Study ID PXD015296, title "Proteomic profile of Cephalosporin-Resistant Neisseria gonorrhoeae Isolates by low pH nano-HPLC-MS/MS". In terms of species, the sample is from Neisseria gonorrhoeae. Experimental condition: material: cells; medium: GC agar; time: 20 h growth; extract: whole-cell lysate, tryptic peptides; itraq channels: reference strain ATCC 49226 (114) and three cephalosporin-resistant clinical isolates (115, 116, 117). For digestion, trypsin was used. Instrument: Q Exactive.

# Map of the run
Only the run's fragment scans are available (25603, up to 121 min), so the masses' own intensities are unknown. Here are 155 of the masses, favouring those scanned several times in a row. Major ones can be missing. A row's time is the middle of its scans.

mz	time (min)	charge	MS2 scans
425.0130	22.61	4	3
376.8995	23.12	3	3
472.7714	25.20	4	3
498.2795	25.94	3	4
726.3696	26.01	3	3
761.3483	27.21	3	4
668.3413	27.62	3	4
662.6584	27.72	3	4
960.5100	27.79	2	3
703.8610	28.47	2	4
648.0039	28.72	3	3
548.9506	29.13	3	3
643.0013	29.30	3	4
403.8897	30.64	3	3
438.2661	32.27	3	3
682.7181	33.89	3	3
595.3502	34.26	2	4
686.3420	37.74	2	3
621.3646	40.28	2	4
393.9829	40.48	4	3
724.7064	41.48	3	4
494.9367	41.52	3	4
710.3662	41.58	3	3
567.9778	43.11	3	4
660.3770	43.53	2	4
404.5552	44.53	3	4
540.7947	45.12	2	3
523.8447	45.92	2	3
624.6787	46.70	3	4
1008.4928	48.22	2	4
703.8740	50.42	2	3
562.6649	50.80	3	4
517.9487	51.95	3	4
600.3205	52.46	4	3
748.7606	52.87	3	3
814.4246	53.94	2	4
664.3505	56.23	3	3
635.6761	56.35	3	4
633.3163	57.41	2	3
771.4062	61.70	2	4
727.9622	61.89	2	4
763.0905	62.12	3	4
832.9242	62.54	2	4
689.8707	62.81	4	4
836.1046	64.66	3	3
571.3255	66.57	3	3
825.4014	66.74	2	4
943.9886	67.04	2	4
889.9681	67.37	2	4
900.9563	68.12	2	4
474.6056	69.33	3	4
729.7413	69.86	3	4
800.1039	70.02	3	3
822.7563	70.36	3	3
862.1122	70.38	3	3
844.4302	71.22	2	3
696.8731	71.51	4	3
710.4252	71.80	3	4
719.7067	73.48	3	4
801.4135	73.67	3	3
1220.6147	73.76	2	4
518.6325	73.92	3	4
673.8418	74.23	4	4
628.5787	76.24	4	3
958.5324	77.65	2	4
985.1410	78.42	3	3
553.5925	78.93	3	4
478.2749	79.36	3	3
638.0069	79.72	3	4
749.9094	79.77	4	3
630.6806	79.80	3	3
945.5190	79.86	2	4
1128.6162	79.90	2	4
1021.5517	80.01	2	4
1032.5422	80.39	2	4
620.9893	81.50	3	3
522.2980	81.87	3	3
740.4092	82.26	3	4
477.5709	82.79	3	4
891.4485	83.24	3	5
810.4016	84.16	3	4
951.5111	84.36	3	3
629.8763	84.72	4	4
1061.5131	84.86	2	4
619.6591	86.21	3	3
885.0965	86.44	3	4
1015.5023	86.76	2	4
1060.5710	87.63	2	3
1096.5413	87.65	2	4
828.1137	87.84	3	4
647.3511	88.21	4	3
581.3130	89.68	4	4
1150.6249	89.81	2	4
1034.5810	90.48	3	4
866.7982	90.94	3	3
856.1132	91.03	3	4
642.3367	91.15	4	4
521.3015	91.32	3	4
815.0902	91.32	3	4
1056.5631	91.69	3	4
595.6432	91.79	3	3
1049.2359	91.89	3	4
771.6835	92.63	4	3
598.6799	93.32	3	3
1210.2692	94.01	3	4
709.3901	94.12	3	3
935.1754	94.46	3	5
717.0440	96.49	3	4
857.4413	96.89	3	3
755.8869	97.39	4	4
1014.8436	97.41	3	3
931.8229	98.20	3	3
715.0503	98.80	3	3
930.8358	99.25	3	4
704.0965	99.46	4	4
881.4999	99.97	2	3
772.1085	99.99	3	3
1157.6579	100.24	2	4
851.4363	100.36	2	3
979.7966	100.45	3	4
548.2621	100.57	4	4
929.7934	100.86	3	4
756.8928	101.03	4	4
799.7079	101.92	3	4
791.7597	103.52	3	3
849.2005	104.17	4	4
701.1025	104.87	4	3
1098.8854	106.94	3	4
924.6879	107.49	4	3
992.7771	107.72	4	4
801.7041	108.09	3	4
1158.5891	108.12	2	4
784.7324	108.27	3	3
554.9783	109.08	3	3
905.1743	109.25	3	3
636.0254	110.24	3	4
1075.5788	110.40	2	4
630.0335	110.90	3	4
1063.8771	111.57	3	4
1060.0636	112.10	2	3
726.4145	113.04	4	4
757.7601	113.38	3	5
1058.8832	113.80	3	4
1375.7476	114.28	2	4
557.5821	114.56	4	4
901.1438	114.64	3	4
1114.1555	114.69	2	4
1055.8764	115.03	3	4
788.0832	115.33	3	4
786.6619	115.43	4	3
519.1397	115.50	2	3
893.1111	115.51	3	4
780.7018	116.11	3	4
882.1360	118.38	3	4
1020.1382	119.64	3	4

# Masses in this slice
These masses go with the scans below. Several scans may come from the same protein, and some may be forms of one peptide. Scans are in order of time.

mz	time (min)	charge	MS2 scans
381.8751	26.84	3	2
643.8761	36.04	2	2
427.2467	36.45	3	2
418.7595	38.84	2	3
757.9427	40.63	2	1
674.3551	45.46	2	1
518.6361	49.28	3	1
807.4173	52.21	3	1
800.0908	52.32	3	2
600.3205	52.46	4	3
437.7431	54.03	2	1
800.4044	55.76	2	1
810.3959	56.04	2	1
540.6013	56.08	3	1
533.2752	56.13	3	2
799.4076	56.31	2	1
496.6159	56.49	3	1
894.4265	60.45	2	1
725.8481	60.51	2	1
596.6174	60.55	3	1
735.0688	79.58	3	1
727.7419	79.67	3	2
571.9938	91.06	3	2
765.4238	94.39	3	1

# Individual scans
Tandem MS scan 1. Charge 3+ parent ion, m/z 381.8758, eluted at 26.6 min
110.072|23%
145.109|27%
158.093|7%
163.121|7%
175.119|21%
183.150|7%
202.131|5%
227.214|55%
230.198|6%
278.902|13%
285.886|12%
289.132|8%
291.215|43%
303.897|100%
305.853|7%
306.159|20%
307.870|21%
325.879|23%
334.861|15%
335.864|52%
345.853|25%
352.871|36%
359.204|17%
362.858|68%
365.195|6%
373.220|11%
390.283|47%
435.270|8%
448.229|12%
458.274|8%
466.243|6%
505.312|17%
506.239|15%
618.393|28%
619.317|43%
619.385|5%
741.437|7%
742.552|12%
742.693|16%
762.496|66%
Annotation: none made
Top hit: not identified

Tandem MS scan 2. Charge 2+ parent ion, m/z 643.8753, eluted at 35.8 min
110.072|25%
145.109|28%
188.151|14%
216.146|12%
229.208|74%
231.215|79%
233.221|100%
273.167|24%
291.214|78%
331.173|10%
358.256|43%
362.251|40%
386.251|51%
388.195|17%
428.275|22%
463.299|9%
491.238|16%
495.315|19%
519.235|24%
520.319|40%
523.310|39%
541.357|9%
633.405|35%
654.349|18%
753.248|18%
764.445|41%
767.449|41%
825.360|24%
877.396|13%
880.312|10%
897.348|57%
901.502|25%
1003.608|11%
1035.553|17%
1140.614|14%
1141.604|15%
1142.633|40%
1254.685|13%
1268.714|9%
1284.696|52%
Annotation:
* 291.21 = y1 +K(+144.10)
* 362.25 = y2 +A
* 463.30 = y3 +T
* 520.32 = y4 +G
* 633.41 = y5 +L
* 764.45 = y6 +M
* 901.50 = y7 +H
* 216.15 = b1 +(+144.10)-A
* 273.17 = b2 +G
* 386.25 = b3 +I
* 523.31 = b4 +H
* 654.35 = b5 +M
* 188.15 = a1
* 358.26 = a3
* 495.32 = a4
* 110.07 = imm H
* 145.11 = tag ion
Top hit: (+144.10)-AGIHMLGTAK(+144.10)
Assignment confidence: 99%
Other candidates: -
From: Zeta_2 toxin (ESCNG_190029, A0AB74ENV2)

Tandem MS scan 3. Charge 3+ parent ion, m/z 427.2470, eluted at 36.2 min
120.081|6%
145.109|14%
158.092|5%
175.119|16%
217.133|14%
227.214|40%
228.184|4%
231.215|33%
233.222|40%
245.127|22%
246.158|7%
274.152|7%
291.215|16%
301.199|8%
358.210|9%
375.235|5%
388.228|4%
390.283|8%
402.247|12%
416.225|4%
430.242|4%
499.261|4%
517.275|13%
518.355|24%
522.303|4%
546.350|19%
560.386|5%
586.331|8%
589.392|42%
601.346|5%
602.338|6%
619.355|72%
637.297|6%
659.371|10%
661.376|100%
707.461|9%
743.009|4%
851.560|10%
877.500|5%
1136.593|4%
Annotation:
* 175.12 = y1 +R
* 375.24 = y3 +LS
* 522.30 = y4 +F
* 619.36 = y5 +P
* 274.15 = b1 +(+144.10)-E
* 546.35 = b2 +K(+144.10)
* 661.38 = b3 +D
* 158.09 = y1-NH3
* 245.13 = y2-NH3
* 358.21 = y3-NH3
* 601.35 = y5-H2O
* 246.16 = a1
* 518.36 = a2
* 120.08 = imm F
* 145.11 = tag ion
Top hit: (+144.10)-EK(+144.10)DPFLSR
Assignment confidence: 99%
Other candidates: -
From: Ribonuclease R (vacB, A0AB74ECJ0)

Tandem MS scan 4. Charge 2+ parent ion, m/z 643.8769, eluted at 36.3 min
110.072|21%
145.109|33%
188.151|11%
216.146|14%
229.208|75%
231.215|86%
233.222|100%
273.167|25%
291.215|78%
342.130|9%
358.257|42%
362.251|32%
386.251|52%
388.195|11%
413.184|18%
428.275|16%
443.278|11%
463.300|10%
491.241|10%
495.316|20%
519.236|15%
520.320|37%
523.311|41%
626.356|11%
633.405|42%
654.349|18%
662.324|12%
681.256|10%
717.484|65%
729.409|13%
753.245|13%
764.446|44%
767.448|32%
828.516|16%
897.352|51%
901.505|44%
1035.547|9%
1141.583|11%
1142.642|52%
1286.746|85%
Same precursor as scan 2. The peaks in common include that scan's b5, y1, y2, y3, y4, y5, y6 and y7.
Annotation:
* 291.22 = y1 +K(+144.10)
* 362.25 = y2 +A
* 463.30 = y3 +T
* 520.32 = y4 +G
* 633.41 = y5 +L
* 764.45 = y6 +M
* 901.51 = y7 +H
* 216.15 = b1 +(+144.10)-A
* 273.17 = b2 +G
* 386.25 = b3 +I
* 523.31 = b4 +H
* 654.35 = b5 +M
* 188.15 = a1
* 358.26 = a3
* 495.32 = a4
* 626.36 = a5
* 1286.75 = precursor
* 110.07 = imm H
* 145.11 = tag ion
Top hit: (+144.10)-AGIHMLGTAK(+144.10)
Assignment confidence: 99%
Other candidates: -
From: Zeta_2 toxin (ESCNG_190029, A0AB74ENV2)

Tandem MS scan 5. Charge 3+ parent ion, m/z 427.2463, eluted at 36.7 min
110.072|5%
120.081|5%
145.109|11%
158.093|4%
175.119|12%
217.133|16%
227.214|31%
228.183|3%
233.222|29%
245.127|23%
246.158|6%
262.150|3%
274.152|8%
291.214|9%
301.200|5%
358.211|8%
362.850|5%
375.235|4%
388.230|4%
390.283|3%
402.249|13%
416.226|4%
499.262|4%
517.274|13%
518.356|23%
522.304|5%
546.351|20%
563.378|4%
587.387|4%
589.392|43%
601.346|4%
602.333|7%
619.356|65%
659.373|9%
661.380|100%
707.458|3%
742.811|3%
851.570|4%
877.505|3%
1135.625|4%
The same precursor as scan 3. The peaks in common include scan 3's b1, b2, b3, y1, y3, y4 and y5.
Annotation:
* 175.12 = y1 +R
* 262.15 = y2 +S
* 375.24 = y3 +L
* 522.30 = y4 +F
* 619.36 = y5 +P
* 274.15 = b1 +(+144.10)-E
* 546.35 = b2 +K(+144.10)
* 661.38 = b3 +D
* 158.09 = y1-NH3
* 245.13 = y2-NH3
* 358.21 = y3-NH3
* 601.35 = y5-H2O
* 602.33 = y5-NH3
* 246.16 = a1
* 518.36 = a2
* 388.23 = internal-K(+144.10)D
* 120.08 = imm F
* 145.11 = tag ion
Top hit: (+144.10)-EK(+144.10)DPFLSR
Assignment confidence: 99%
Other candidates: -
From: Ribonuclease R (vacB, A0AB74ECJ0)

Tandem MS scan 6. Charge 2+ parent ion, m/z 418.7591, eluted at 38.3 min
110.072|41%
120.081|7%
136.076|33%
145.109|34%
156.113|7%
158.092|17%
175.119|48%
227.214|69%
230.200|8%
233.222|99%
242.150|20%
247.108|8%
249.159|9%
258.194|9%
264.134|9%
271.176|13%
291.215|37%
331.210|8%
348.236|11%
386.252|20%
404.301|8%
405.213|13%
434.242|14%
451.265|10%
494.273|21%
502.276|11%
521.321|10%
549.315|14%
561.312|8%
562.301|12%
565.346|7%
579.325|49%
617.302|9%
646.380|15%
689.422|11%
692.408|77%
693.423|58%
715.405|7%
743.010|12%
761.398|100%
Annotation: none made
Top hit: none found

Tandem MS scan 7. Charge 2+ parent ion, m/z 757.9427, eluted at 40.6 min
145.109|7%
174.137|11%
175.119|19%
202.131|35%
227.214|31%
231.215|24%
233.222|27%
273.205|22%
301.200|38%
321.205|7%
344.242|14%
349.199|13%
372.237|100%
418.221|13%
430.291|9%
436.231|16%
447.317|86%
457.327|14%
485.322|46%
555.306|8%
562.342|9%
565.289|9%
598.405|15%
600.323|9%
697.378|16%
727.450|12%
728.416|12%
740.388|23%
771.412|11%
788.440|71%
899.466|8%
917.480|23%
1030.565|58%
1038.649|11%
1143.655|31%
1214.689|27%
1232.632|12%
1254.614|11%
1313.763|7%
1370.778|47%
Annotation:
* 175.12 = y1 +R
* 447.32 = y2 +K(+144.10)
* 562.34 = y3 +D
* 788.44 = y5 +PE
* 917.48 = y6 +E
* 1030.57 = y7 +L
* 1143.66 = y8 +I
* 1214.69 = y9 +A
* 1313.76 = y10 +V
* 202.13 = b1 +(+144.10)-G
* 301.20 = b2 +V
* 372.24 = b3 +A
* 485.32 = b4 +I
* 598.41 = b5 +L
* 727.45 = b6 +E
* 430.29 = y2-NH3
* 771.41 = y5-NH3
* 899.47 = y6-H2O
* 174.14 = a1
* 273.21 = a2
* 344.24 = a3
* 457.33 = a4
* 145.11 = tag ion
Top hit: (+144.10)-GVAILEPEDK(+144.10)R
Assignment confidence: 99%
Other candidates: -
From: Ribonuclease R (vacB, A0AB74ECJ0)

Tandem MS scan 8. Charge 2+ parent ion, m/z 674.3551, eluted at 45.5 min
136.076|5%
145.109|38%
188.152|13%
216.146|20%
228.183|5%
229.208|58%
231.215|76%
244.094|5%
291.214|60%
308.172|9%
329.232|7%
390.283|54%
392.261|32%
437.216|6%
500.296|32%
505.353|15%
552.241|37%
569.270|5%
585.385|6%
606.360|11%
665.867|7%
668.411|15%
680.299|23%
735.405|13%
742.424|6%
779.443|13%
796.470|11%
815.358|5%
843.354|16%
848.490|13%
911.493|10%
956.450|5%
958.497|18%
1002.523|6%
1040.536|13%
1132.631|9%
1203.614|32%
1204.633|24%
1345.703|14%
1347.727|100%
Annotation:
* 291.21 = y1 +K(+144.10)
* 392.26 = y2 +T
* 505.35 = y3 +L
* 668.41 = y4 +Y
* 796.47 = y5 +Q
* 911.49 = y6 +D
* 1040.54 = y7 +E
* 308.17 = b1 +(+144.10)-Y
* 437.22 = b2 +E
* 552.24 = b3 +D
* 680.30 = b4 +Q
* 843.35 = b5 +Y
* 956.45 = b6 +L
* 779.44 = y5-NH3
* 136.08 = imm Y
* 145.11 = tag ion
Top hit: (+144.10)-YEDQYLTK(+144.10)
Assignment confidence: 99%
Other candidates: -
From: Zeta_2 toxin (ESCNG_190029, A0AB74ENV2)

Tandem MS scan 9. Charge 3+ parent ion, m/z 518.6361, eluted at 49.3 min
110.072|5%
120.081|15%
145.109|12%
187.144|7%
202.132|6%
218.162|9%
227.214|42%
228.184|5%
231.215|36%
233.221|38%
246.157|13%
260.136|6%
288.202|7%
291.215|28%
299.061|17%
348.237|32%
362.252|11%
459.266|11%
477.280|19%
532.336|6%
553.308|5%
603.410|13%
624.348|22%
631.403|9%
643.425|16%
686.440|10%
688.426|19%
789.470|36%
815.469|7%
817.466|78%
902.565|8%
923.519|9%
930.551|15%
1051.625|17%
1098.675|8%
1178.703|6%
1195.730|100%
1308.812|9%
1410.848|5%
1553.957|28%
Annotation:
* 291.22 = y1 +K(+144.10)
* 348.24 = y2 +G
* 477.28 = y3 +E
* 624.35 = y4 +F
* 260.14 = b1 +(+144.10)-D
* 532.34 = b2 +K(+144.10)
* 631.40 = b3 +V
* 688.43 = b4 +G
* 817.47 = b5 +E
* 930.55 = b6 +I
* 459.27 = y3-H2O
* 603.41 = a3
* 789.47 = a5
* 120.08 = imm F
* 145.11 = tag ion
Top hit: (+144.10)-DK(+144.10)VGEIFEGK(+144.10)
Assignment confidence: 99%
Other candidates: -
From: Ribonuclease R (vacB, A0AB74ECJ0)
Likely interfering peptide: (+144.10)-TIPGIERPAIAK(+144.10), charge 3, m/z 518.66; its peaks: y2 362.25, y5 643.43, y9 1098.68, y10 1195.73, y11 1308.81

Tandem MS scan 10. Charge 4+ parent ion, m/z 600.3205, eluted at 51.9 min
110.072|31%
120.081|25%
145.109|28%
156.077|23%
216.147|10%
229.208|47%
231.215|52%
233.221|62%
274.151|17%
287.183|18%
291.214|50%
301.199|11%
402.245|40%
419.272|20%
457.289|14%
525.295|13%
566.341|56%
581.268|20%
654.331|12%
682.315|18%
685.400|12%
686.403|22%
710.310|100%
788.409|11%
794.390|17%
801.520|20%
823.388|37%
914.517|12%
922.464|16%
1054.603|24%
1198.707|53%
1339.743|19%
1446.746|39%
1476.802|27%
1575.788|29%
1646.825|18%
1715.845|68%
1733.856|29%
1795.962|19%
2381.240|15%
Annotation:
* 291.21 = y1 +K(+144.10)
* 419.27 = y2 +Q
* 566.34 = y3 +F
* 1339.74 = y9
* 1476.80 = y10 +H
* 274.15 = b1 +(+144.10)-E
* 581.27 = b4 +YSG
* 710.31 = b5 +E
* 823.39 = b6 +I
* 922.46 = b7 +V
* 1446.75 = b10 +HK(+144.10)D
* 1575.79 = b11 +E
* 1646.83 = b12 +A
* 1733.86 = b13 +S
* 402.25 = y2-NH3
* 1715.85 = b13-H2O
* 682.32 = a5
* 654.33 = internal-HK(+144.10)DE
* 110.07 = imm H
* 120.08 = imm F
* 145.11 = tag ion
Top hit: (+144.10)-EYSGEIVHK(+144.10)DEASVFQK(+144.10)
Assignment confidence: 99%
Other candidates: -
From: Zeta_2 toxin (ESCNG_190029, A0AB74ENV2)

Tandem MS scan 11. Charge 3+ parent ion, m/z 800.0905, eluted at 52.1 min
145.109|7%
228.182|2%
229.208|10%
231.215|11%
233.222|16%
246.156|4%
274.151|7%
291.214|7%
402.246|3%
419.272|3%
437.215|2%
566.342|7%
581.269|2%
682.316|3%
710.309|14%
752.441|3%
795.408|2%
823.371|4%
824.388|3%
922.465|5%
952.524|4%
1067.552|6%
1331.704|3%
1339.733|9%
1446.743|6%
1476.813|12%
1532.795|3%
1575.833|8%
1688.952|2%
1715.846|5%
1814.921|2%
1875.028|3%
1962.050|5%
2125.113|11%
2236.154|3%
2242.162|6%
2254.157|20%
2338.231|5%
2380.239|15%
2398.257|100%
Same neutral mass as scan 10, in a different charge state and at about the same time. The peaks in common include that scan's b5, b7, b10, y1, y2, y3, y9 and y10.
Annotation:
* 291.21 = y1 +K(+144.10)
* 419.27 = y2 +Q
* 566.34 = y3 +F
* 752.44 = y5 +SV
* 952.52 = y7 +EA
* 1067.55 = y8 +D
* 1339.73 = y9 +K(+144.10)
* 1476.81 = y10 +H
* 1688.95 = y12 +IV
* 1875.03 = y14 +GE
* 1962.05 = y15 +S
* 2125.11 = y16 +Y
* 274.15 = b1 +(+144.10)-E
* 437.22 = b2 +Y
* 581.27 = b4 +SG
* 710.31 = b5 +E
* 922.47 = b7 +IV
* 1331.70 = b9 +HK(+144.10)
* 1446.74 = b10 +D
* 402.25 = y2-NH3
* 1715.85 = b13-H2O
* 1814.92 = b14-H2O
* 246.16 = a1
* 682.32 = a5
* 2398.26 = precursor
* 145.11 = tag ion
Top hit: (+144.10)-EYSGEIVHK(+144.10)DEASVFQK(+144.10)
Assignment confidence: 99%
Other candidates: -
From: Zeta_2 toxin (ESCNG_190029, A0AB74ENV2)

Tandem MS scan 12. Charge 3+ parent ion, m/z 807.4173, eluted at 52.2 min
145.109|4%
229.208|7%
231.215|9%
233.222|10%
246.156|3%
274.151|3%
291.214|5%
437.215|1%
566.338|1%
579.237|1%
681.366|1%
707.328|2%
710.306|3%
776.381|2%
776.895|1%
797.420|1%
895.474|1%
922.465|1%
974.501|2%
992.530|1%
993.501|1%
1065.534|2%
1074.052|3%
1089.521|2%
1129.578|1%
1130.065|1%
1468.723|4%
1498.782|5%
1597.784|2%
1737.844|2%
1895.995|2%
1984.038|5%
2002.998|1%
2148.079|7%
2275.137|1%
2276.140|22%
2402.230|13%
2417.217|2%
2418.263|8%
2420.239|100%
Against scan 10, the neutral mass is about 21.98 Da heavier. The peaks in common include that scan's b1, b5, b7, y1 and y3. Shifted by that mass: scan 10's b10 to 1468.72, b11 to 1597.78, y10 to 1498.78.
Annotation:
* 291.21 = y1 +K(+144.10)
* 566.34 = y3 +FQ
* 1089.52 = y8
* 681.37 = y9++ +K(+144.10)
* 1498.78 = y10 +H
* 1984.04 = y15
* 992.53 = y15++
* 1074.05 = y16++ +Y
* 274.15 = b1 +(+144.10)-E
* 437.22 = b2 +Y
* 710.31 = b5 +SGE
* 922.47 = b7 +IV
* 1468.72 = b10 +HK(+144.10)D(+21.98)
* 1597.78 = b11 +E
* 1065.53 = b16++
* 1737.84 = b13-H2O
* 246.16 = a1
* 2420.24 = precursor
* 145.11 = tag ion
Top hit: (+144.10)-EYSGEIVHK(+144.10)DEASVFQK(+144.10) with a sodium ion in place of a proton (+21.982 Da); the site is not settled
Assignment confidence: 90%
Other candidates: -
From: Zeta_2 toxin (ESCNG_190029, A0AB74ENV2)

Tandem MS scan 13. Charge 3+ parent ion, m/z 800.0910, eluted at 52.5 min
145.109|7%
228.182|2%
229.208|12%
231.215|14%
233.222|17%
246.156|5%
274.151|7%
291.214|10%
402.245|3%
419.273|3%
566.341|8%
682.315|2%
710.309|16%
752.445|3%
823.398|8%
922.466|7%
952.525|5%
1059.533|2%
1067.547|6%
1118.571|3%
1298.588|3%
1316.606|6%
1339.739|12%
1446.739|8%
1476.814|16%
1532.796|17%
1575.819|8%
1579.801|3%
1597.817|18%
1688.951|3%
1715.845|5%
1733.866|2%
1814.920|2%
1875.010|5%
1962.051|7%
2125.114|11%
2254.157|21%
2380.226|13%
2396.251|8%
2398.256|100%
Same precursor as scan 11 and at about the same time. Shared peaks include that scan's y7, y8, y9, y10, y12, y14, y15 and y16.
Annotation:
* 291.21 = y1 +K(+144.10)
* 419.27 = y2 +Q
* 566.34 = y3 +F
* 752.45 = y5 +SV
* 952.53 = y7 +EA
* 1067.55 = y8 +D
* 1339.74 = y9 +K(+144.10)
* 1476.81 = y10 +H
* 1688.95 = y12 +IV
* 1875.01 = y14 +GE
* 1962.05 = y15 +S
* 2125.11 = y16 +Y
* 274.15 = b1 +(+144.10)-E
* 710.31 = b5
* 823.40 = b6 +I
* 922.47 = b7 +V
* 1059.53 = b8 +H
* 1446.74 = b10 +K(+144.10)D
* 1575.82 = b11 +E
* 1733.87 = b13 +AS
* 402.25 = y2-NH3
* 1715.85 = b13-H2O
* 1814.92 = b14-H2O
* 246.16 = a1
* 682.32 = a5
* 2398.26 = precursor
* 145.11 = tag ion
Top hit: (+144.10)-EYSGEIVHK(+144.10)DEASVFQK(+144.10)
Assignment confidence: 99%
Other candidates: -
From: Zeta_2 toxin (ESCNG_190029, A0AB74ENV2)

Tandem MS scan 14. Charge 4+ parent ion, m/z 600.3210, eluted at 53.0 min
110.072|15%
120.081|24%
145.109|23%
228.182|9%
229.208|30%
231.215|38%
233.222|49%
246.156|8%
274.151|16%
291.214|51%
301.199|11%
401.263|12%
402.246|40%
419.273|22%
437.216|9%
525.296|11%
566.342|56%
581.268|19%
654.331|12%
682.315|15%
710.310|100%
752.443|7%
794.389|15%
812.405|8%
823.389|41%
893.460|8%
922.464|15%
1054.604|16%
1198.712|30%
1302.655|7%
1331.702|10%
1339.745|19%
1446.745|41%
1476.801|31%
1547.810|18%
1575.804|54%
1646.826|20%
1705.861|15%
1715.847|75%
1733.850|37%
Same precursor as scan 10. Recurring here: scan 10's b10, b12, b13, y1, y2, y3, y9 and y10.
Annotation:
* 291.21 = y1 +K(+144.10)
* 419.27 = y2 +Q
* 566.34 = y3 +F
* 752.44 = y5 +SV
* 1339.75 = y9
* 1476.80 = y10 +H
* 274.15 = b1 +(+144.10)-E
* 437.22 = b2 +Y
* 581.27 = b4 +SG
* 710.31 = b5 +E
* 823.39 = b6 +I
* 922.46 = b7 +V
* 1446.75 = b10 +HK(+144.10)D
* 1646.83 = b12 +EA
* 1733.85 = b13 +S
* 401.26 = y2-H2O
* 402.25 = y2-NH3
* 1715.85 = b13-H2O
* 246.16 = a1
* 682.32 = a5
* 1705.86 = a13
* 654.33 = internal-HK(+144.10)DE
* 110.07 = imm H
* 120.08 = imm F
* 145.11 = tag ion
Top hit: (+144.10)-EYSGEIVHK(+144.10)DEASVFQK(+144.10)
Assignment confidence: 99%
Other candidates: -
From: Zeta_2 toxin (ESCNG_190029, A0AB74ENV2)

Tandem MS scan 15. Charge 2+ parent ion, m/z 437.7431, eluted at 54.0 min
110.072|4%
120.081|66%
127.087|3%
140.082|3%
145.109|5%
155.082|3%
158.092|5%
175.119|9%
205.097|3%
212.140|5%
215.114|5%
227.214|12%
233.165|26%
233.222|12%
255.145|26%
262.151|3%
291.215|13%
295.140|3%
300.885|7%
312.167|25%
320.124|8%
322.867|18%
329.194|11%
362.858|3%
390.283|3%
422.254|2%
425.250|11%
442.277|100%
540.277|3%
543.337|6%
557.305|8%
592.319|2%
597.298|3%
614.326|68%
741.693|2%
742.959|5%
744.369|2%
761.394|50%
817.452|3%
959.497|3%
Annotation: none made
Top hit: no reliable match

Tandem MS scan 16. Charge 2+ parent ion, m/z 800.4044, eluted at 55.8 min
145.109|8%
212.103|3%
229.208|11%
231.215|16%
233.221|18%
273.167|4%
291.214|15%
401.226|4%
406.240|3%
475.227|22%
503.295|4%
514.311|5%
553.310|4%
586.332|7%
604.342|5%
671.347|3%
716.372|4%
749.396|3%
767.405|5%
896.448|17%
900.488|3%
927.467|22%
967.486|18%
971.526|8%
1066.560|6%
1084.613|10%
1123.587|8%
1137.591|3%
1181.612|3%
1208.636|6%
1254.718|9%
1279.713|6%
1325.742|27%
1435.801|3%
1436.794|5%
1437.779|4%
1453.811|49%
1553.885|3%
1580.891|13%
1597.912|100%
Annotation:
* 291.21 = y1 +K(+144.10)
* 406.24 = y2 +D
* 553.31 = y3 +F
* 716.37 = y4 +Y
* 927.47 = y6 +PN
* 1123.59 = y8 +PV
* 475.23 = b3 +(+144.10)-SQD
* 671.35 = b5 +PV
* 145.11 = tag ion
Top hit: (+144.10)-SQDPVPNYFDK(+144.10) selected as M+2
Assignment confidence: 90%
Other candidates: -
From: Zeta_2 toxin (ESCNG_190029, A0AB74ENV2)

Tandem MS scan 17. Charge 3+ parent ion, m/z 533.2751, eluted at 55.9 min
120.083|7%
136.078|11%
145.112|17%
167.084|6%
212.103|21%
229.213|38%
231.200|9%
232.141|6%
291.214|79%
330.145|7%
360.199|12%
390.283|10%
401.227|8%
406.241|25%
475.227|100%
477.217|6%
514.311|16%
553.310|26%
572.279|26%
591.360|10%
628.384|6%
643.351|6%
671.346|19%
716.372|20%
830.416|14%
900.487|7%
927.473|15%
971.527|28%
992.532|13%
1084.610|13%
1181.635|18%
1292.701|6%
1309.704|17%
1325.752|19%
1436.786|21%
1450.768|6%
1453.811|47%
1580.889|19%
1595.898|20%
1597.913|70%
Annotation:
* 291.21 = y1 +K(+144.10)
* 406.24 = y2 +D
* 553.31 = y3 +F
* 716.37 = y4 +Y
* 830.42 = y5 +N
* 927.47 = y6 +P
* 232.14 = b1 +(+144.10)-S
* 360.20 = b2 +Q
* 475.23 = b3 +D
* 572.28 = b4 +P
* 671.35 = b5 +V
* 643.35 = a5
* 212.10 = internal-PN
Top hit: (+144.10)-SQDPVPNYFDK(+144.10)
Assignment confidence: 99%
Other candidates: -
From: Zeta_2 toxin (ESCNG_190029, A0AB74ENV2)

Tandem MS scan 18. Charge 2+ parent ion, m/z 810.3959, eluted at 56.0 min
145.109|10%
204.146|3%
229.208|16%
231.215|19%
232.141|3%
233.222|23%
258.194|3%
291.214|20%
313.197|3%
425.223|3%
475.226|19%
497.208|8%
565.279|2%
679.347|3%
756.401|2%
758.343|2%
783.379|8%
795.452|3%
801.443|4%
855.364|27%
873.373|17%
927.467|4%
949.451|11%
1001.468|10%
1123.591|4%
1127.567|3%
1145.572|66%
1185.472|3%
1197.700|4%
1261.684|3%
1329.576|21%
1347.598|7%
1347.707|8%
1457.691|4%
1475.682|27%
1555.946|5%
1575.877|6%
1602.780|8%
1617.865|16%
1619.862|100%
Annotation: none made
Top hit: no reliable match

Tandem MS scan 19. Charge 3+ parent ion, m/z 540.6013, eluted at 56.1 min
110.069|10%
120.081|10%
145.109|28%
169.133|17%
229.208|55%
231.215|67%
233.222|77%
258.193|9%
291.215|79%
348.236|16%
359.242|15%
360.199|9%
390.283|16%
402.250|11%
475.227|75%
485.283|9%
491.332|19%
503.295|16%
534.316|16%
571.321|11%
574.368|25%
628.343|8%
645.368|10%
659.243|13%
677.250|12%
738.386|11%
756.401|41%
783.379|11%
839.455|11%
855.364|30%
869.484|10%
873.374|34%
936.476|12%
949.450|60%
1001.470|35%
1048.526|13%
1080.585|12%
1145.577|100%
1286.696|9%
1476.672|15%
Compared with scan 17, this peptide measures about 21.98 Da heavier. Shared peaks include that scan's b2, b3 and y1. Moved by the same mass: that scan's y6 to 949.45.
Annotation:
* 291.22 = y1 +K(+144.10)
* 949.45 = y6
* 1048.53 = y7 +V
* 1145.58 = y8 +P
* 360.20 = b2 +(+144.10)-SQ
* 475.23 = b3 +D
* 659.24 = internal-PNYFD(+21.98)
* 120.08 = imm F
* 145.11 = tag ion
Top hit: (+144.10)-SQDPVPNYFDK(+144.10), carrying a sodium ion in place of a proton (+21.982 Da) at an undetermined site
Assignment confidence: 90%
Other candidates: -
From: Zeta_2 toxin (ESCNG_190029, A0AB74ENV2)

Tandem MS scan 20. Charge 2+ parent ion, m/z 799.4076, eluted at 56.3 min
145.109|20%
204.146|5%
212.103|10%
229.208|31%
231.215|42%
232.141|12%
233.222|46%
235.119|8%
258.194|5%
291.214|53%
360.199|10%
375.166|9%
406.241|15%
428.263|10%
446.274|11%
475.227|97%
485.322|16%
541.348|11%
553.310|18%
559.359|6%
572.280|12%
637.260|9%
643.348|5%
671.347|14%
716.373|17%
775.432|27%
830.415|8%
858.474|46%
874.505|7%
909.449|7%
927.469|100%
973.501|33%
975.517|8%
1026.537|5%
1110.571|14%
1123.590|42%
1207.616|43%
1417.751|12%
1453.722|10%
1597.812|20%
The same neutral mass as scan 17, at another charge and at about the same time. Shared peaks include that scan's b4, b5, y1, y2, y3, y4, y5 and y6.
Annotation:
* 291.21 = y1 +K(+144.10)
* 406.24 = y2 +D
* 553.31 = y3 +F
* 716.37 = y4 +Y
* 830.42 = y5 +N
* 927.47 = y6 +P
* 1026.54 = y7 +V
* 1123.59 = y8 +P
* 232.14 = b1 +(+144.10)-S
* 360.20 = b2 +Q
* 475.23 = b3 +D
* 572.28 = b4 +P
* 671.35 = b5 +V
* 909.45 = y6-H2O
* 204.15 = a1
* 643.35 = a5
* 1597.81 = precursor
* 212.10 = internal-PN
* 375.17 = internal-PNY
* 637.26 = internal-PNYFD
* 145.11 = tag ion
Top hit: (+144.10)-SQDPVPNYFDK(+144.10)
Assignment confidence: 99%
Other candidates: -
From: Zeta_2 toxin (ESCNG_190029, A0AB74ENV2)

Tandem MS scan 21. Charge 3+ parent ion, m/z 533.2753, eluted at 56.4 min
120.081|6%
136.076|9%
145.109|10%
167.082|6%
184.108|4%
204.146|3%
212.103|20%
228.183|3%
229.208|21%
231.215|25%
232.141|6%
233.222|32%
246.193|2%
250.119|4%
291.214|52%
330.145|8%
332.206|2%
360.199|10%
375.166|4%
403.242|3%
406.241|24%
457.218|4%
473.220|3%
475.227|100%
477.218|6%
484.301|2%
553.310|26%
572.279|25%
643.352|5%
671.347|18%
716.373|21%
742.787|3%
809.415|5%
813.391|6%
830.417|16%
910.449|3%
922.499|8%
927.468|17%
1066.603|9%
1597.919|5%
The same precursor as scan 17. The peaks in common include scan 17's b4, b5, y1, y2, y3, y4, y5 and y6.
Annotation:
* 291.21 = y1 +K(+144.10)
* 406.24 = y2 +D
* 553.31 = y3 +F
* 716.37 = y4 +Y
* 830.42 = y5 +N
* 927.47 = y6 +P
* 232.14 = b1 +(+144.10)-S
* 360.20 = b2 +Q
* 475.23 = b3 +D
* 572.28 = b4 +P
* 671.35 = b5 +V
* 813.39 = y5-NH3
* 910.45 = y6-NH3
* 457.22 = b3-H2O
* 204.15 = a1
* 332.21 = a2
* 643.35 = a5
* 184.11 = internal-PN-CO
* 212.10 = internal-PN
* 375.17 = internal-PNY
* 120.08 = imm F
* 136.08 = imm Y
* 145.11 = tag ion
Top hit: (+144.10)-SQDPVPNYFDK(+144.10)
Assignment confidence: 99%
Other candidates: -
From: Zeta_2 toxin (ESCNG_190029, A0AB74ENV2)

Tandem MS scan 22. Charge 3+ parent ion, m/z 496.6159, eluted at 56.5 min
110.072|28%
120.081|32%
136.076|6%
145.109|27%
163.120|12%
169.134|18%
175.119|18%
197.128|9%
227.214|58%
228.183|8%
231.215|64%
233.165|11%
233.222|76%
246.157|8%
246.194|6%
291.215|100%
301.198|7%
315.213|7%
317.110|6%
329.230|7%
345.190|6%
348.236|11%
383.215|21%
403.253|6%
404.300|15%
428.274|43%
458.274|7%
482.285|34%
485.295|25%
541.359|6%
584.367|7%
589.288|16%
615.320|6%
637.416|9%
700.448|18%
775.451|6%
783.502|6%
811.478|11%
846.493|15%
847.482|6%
Annotation: none made
Top hit: no reliable match

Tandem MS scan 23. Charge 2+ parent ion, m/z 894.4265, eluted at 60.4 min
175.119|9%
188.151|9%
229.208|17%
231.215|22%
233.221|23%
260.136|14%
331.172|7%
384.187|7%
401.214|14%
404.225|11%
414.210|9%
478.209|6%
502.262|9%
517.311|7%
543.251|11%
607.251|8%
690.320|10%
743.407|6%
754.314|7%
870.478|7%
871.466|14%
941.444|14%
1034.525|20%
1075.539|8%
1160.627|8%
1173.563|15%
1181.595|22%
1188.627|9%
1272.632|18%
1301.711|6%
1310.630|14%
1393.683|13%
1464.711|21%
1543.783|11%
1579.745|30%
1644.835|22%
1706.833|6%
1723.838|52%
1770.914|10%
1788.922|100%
Annotation:
* 175.12 = y1 +R
* 401.21 = y3 +PE
* 502.26 = y4 +T
* 743.41 = y6 +QI
* 871.47 = y7 +Q
* 1034.53 = y8 +Y
* 1181.60 = y9 +F
* 1310.63 = y10 +E
* 260.14 = b1 +(+144.10)-D
* 331.17 = b2 +A
* 478.21 = b3 +M(+15.99)
* 607.25 = b4 +E
* 754.31 = b5 +F
* 384.19 = y3-NH3
* 1393.68 = y11-CH4SO
* 1464.71 = y12-CH4SO
* 414.21 = b3-CH4SO
* 543.25 = b4-CH4SO
* 690.32 = b5-CH4SO
Top hit: (+144.10)-DAM(+15.99)EFYQQITPER
Assignment confidence: 99%
Other candidates: -
From: Zeta_2 toxin (ESCNG_190029, A0AB74ENV2)

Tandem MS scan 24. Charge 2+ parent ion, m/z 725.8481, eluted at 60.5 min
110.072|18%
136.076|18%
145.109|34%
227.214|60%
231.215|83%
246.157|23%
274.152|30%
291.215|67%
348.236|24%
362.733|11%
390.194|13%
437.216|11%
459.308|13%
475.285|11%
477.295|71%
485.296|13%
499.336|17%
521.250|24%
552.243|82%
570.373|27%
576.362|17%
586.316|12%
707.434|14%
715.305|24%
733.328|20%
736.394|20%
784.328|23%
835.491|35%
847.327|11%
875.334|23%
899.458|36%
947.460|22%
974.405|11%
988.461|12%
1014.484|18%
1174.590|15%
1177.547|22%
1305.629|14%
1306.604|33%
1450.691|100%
Annotation:
* 291.22 = y1 +K(+144.10)
* 477.30 = y2 +W
* 576.36 = y3 +V
* 736.39 = y4 +C(+57.02)
* 899.46 = y5 +Y
* 1014.48 = y6 +D
* 1177.55 = y7 +Y
* 274.15 = b1 +(+144.10)-E
* 437.22 = b2 +Y
* 552.24 = b3 +D
* 715.31 = b4 +Y
* 875.33 = b5 +C(+57.02)
* 974.41 = b6 +V
* 246.16 = a1
* 1450.69 = precursor
* 136.08 = imm Y
* 145.11 = tag ion
Top hit: (+144.10)-EYDYC(+57.02)VWK(+144.10)
Assignment confidence: 99%
Other candidates: -
From: nicotinamidase (E8M63_07415, A0AAQ1IJC3)

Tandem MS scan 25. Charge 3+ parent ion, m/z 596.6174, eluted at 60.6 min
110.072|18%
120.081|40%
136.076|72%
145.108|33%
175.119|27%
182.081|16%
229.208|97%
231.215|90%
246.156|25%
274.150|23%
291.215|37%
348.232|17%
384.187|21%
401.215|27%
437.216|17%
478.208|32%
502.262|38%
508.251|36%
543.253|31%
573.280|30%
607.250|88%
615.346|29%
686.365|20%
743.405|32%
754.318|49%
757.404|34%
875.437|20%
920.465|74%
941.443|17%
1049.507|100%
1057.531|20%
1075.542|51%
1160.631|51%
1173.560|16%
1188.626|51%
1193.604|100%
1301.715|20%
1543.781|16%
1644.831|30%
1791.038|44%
Same neutral mass as scan 23, in a different charge state and at about the same time. The peaks in common include scan 23's b3, b4, b5, y1, y3, y4 and y6.
Annotation:
* 175.12 = y1 +R
* 401.22 = y3 +PE
* 502.26 = y4 +T
* 615.35 = y5 +I
* 743.41 = y6 +Q
* 478.21 = b3 +(+144.10)-DAM(+15.99)
* 607.25 = b4 +E
* 754.32 = b5 +F
* 384.19 = y3-NH3
* 543.25 = b4-CH4SO
* 120.08 = imm F
* 136.08 = imm Y
* 145.11 = tag ion
Top hit: (+144.10)-DAM(+15.99)EFYQQITPER
Assignment confidence: 99%
Other candidates: -
From: Zeta_2 toxin (ESCNG_190029, A0AB74ENV2)

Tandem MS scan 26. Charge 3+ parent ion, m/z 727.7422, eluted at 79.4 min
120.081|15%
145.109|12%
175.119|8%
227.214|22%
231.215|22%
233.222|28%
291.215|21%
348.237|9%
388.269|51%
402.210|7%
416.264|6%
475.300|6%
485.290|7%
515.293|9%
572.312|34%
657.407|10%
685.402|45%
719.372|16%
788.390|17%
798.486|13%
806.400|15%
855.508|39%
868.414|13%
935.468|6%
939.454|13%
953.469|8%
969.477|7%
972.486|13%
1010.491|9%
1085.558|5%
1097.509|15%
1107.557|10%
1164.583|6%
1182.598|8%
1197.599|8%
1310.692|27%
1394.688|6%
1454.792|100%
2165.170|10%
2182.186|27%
Annotation:
* 291.22 = y1 +K(+144.10)
* 388.27 = y2 +P
* 475.30 = y3 +S
* 972.49 = y9
* 402.21 = b2 +(+144.10)-EQ
* 515.29 = b3 +L
* 572.31 = b4 +G
* 685.40 = b5 +L
* 798.49 = b6 +L
* 855.51 = b7 +G
* 657.41 = a5
* 145.11 = tag ion
Top hit: (+144.10)-EQLGLLGLQLGGGDNPSPK(+144.10)
Assignment confidence: 99%
Other candidates: -
From: Ribonuclease R (vacB, A0AB74ECJ0)

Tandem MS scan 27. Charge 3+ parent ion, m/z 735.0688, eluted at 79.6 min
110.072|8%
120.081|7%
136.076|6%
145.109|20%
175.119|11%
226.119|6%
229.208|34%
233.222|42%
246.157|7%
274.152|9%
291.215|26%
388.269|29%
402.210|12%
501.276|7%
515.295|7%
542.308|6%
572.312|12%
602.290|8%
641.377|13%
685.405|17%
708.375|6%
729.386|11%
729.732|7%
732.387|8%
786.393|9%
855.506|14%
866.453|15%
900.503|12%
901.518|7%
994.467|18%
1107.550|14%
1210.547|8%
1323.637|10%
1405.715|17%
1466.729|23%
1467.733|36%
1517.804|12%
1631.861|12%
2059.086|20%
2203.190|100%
Relative to scan 26, this peptide measures about 21.98 Da heavier. Shared peaks include that scan's b2, b3, b4, b5, b7, y1 and y2. Moved by the same mass: that scan's y9 to 994.47.
Annotation:
* 291.22 = y1 +K(+144.10)
* 388.27 = y2 +P
* 994.47 = y9
* 1107.55 = y10 +L
* 1405.72 = y13 +GLQ
* 274.15 = b1 +(+144.10)-E
* 402.21 = b2 +Q
* 515.30 = b3 +L
* 572.31 = b4 +G
* 685.41 = b5 +L
* 855.51 = b7 +LG
* 1517.80 = b14
* 1631.86 = b15 +N
* 246.16 = a1
* 729.39 = precursor-NH3+++
* 2203.19 = precursor
* 145.11 = tag ion
Top hit: (+144.10)-EQLGLLGLQLGGGDNPSPK(+144.10), carrying a sodium ion in place of a proton (+21.982 Da) at an undetermined site
Assignment confidence: 90%
Other candidates: -
From: Ribonuclease R (vacB, A0AB74ECJ0)

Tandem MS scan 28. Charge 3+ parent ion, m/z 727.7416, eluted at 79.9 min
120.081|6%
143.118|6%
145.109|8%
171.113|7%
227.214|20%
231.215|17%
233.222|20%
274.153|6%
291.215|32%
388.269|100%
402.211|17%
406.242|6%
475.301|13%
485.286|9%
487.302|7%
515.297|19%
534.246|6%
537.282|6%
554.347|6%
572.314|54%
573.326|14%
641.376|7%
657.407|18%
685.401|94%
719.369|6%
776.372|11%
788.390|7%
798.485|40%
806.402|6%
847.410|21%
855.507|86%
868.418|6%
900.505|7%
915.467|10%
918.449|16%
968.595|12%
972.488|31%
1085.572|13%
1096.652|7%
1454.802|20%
The same precursor as scan 26. Recurring here: that scan's b4, b5, b6, b7, y1, y2, y3 and y9.
Annotation:
* 291.22 = y1 +K(+144.10)
* 388.27 = y2 +P
* 475.30 = y3 +S
* 915.47 = y8
* 972.49 = y9 +G
* 1085.57 = y10 +L
* 274.15 = b1 +(+144.10)-E
* 402.21 = b2 +Q
* 515.30 = b3 +L
* 572.31 = b4 +G
* 685.40 = b5 +L
* 798.49 = b6 +L
* 855.51 = b7 +G
* 968.60 = b8 +L
* 1096.65 = b9 +Q
* 554.35 = y4-H2O
* 487.30 = a3
* 657.41 = a5
* 143.12 = internal-LG-CO
* 171.11 = internal-LG
* 145.11 = tag ion
Top hit: (+144.10)-EQLGLLGLQLGGGDNPSPK(+144.10)
Assignment confidence: 99%
Other candidates: -
From: Ribonuclease R (vacB, A0AB74ECJ0)
Likely interfering peptide: (+144.10)-QNM(+15.99)IEAAAEASEELMDK(+144.10), charge 3, m/z 728.68; its peaks: y2 406.24, b3 534.25, y3 537.28, b5 776.37, b6 847.41, b7 918.45

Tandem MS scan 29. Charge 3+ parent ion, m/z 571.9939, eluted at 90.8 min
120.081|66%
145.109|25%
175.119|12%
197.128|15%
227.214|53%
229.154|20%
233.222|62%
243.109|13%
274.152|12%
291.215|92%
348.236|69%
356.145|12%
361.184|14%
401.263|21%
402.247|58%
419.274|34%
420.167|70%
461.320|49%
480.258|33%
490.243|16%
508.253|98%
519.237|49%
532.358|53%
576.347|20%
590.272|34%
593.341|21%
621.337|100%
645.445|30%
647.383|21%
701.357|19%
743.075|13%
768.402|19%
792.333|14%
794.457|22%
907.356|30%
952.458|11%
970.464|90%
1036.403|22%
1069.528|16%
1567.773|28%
Annotation:
* 291.22 = y1 +K(+144.10)
* 419.27 = y2 +Q
* 532.36 = y3 +L
* 645.45 = y4 +L
* 274.15 = b1 +(+144.10)-E
* 361.18 = b2 +S
* 508.25 = b3 +F
* 621.34 = b4 +I
* 768.40 = b5 +F
* 970.46 = b7 +SD
* 1069.53 = b8 +V
* 401.26 = y2-H2O
* 402.25 = y2-NH3
* 490.24 = b3-H2O
* 952.46 = b7-H2O
* 480.26 = a3
* 593.34 = a4
* 120.08 = imm F
* 145.11 = tag ion
Top hit: (+144.10)-ESFIFSDVLLQK(+144.10)
Assignment confidence: 99%
Other candidates: -
From: Uncharacterized protein (E8M63_11135, A0AAQ1E229)
Likely interfering peptide: (+144.10)-C(+57.02)DVASDDEINQVFADLGK(+144.10), charge 4, m/z 571.78; its peaks: y2 348.24, b2 420.17, y3 461.32, b3 519.24, y4 576.35, b4 590.27, y5 647.38, b6 792.33, y6 794.46, b7 907.36, b8 1036.40

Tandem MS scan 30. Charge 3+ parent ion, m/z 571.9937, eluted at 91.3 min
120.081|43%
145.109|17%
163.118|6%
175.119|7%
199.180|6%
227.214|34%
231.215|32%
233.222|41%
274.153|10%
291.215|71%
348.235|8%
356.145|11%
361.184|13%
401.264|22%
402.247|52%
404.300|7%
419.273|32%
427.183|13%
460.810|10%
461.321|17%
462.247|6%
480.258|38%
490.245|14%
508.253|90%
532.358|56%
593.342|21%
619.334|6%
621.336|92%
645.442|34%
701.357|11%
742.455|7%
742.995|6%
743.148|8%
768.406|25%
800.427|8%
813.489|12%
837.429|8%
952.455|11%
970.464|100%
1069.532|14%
The same precursor as scan 29. Shared peaks include that scan's b4, b5, b7, b8, y1, y2, y3 and y4.
Annotation:
* 291.22 = y1 +K(+144.10)
* 419.27 = y2 +Q
* 532.36 = y3 +L
* 645.44 = y4 +L
* 274.15 = b1 +(+144.10)-E
* 361.18 = b2 +S
* 508.25 = b3 +F
* 621.34 = b4 +I
* 768.41 = b5 +F
* 970.46 = b7 +SD
* 1069.53 = b8 +V
* 401.26 = y2-H2O
* 402.25 = y2-NH3
* 490.25 = b3-H2O
* 837.43 = b6-H2O
* 952.46 = b7-H2O
* 480.26 = a3
* 593.34 = a4
* 120.08 = imm F
* 145.11 = tag ion
Top hit: (+144.10)-ESFIFSDVLLQK(+144.10)
Assignment confidence: 99%
Other candidates: -
From: Uncharacterized protein (E8M63_11135, A0AAQ1E229)

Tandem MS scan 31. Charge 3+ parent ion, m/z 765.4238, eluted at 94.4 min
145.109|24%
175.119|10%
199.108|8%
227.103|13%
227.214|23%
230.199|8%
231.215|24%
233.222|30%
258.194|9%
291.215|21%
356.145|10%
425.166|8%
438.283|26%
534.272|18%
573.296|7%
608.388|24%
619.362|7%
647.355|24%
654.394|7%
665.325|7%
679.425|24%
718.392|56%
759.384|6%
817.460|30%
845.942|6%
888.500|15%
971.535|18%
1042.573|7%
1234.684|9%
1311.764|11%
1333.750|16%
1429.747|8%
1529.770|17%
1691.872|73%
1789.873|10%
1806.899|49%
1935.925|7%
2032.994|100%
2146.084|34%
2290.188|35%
Annotation:
* 291.22 = y1 +K(+144.10)
* 438.28 = y2 +F
* 608.39 = y4 +GI
* 679.43 = y5 +A
* 1234.68 = y10
* 258.19 = b1 +(+144.10)-I
* 534.27 = b3 +EM(+15.99)
* 647.36 = b4 +L
* 718.39 = b5 +A
* 817.46 = b6 +V
* 888.50 = b7 +A
* 654.39 = b5-CH4SO
* 971.54 = b8-H2O
* 1042.57 = b9-H2O
* 230.20 = a1
* 619.36 = a4
* 356.15 = internal-PEE
* 145.11 = tag ion
Top hit: (+144.10)-IEM(+15.99)LAVATAPEESLAGIFK(+144.10)
Assignment confidence: 99%
Other candidates: -
From: Zeta_2 toxin (ESCNG_190029, A0AB74ENV2)

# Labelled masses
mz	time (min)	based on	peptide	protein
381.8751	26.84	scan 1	unknown	-
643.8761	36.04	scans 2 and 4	(+144.10)-AGIHMLGTAK(+144.10)	Zeta_2 toxin (A0AB74ENV2)
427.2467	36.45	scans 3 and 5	(+144.10)-EK(+144.10)DPFLSR	vacB
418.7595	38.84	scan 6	unknown	-
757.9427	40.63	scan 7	(+144.10)-GVAILEPEDK(+144.10)R	vacB
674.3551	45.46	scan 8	(+144.10)-YEDQYLTK(+144.10)	Zeta_2 toxin (A0AB74ENV2)
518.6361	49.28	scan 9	(+144.10)-DK(+144.10)VGEIFEGK(+144.10)	vacB
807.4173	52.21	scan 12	(+144.10)-EYSGEIVHK(+144.10)DEASVFQK(+144.10) + a sodium ion in place of a proton (+21.982 Da) (site open)	Zeta_2 toxin (A0AB74ENV2)
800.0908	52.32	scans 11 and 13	(+144.10)-EYSGEIVHK(+144.10)DEASVFQK(+144.10)	Zeta_2 toxin (A0AB74ENV2)
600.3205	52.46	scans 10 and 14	(+144.10)-EYSGEIVHK(+144.10)DEASVFQK(+144.10)	Zeta_2 toxin (A0AB74ENV2)
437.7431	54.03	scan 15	unknown	-
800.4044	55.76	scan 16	(+144.10)-SQDPVPNYFDK(+144.10) selected as M+2	Zeta_2 toxin (A0AB74ENV2)
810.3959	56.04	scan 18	unknown	-
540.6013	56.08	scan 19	(+144.10)-SQDPVPNYFDK(+144.10) and a sodium ion in place of a proton (+21.982 Da), position not fixed by the fragments	Zeta_2 toxin (A0AB74ENV2)
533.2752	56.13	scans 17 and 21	(+144.10)-SQDPVPNYFDK(+144.10)	Zeta_2 toxin (A0AB74ENV2)
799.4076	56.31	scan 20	(+144.10)-SQDPVPNYFDK(+144.10)	Zeta_2 toxin (A0AB74ENV2)
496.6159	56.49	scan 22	unknown	-
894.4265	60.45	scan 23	(+144.10)-DAM(+15.99)EFYQQITPER	Zeta_2 toxin (A0AB74ENV2)
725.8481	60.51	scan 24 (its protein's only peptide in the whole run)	(+144.10)-EYDYC(+57.02)VWK(+144.10)	nicotinamidase (A0AAQ1IJC3) (rests on one peptide)
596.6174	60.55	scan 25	(+144.10)-DAM(+15.99)EFYQQITPER	Zeta_2 toxin (A0AB74ENV2)
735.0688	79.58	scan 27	(+144.10)-EQLGLLGLQLGGGDNPSPK(+144.10) + a sodium ion in place of a proton (+21.982 Da) (site open)	vacB
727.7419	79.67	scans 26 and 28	(+144.10)-EQLGLLGLQLGGGDNPSPK(+144.10)	vacB
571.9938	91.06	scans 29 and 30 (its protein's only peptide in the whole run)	(+144.10)-ESFIFSDVLLQK(+144.10)	Uncharacterized protein (A0AAQ1E229) (rests on one peptide)
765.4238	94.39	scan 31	(+144.10)-IEM(+15.99)LAVATAPEESLAGIFK(+144.10)	Zeta_2 toxin (A0AB74ENV2)

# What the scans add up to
- Scans 2, 4, 8, 10, 11, 12, 13, 14, 16, 17, 19, 20, 21, 23, 25 and 31: 6 peptides of Zeta_2 toxin (ESCNG_190029, A0AB74ENV2). These scans cover residues 136-154, 156-163, 222-234, 253-263, 314-323 and 330-346 of its 402 residues.
- Scans 3, 5, 7, 9, 26, 27 and 28: 4 peptides of Ribonuclease R (vacB, A0AB74ECJ0). These scans cover residues 12-19, 172-182, 506-524 and 636-645 of its 791 residues.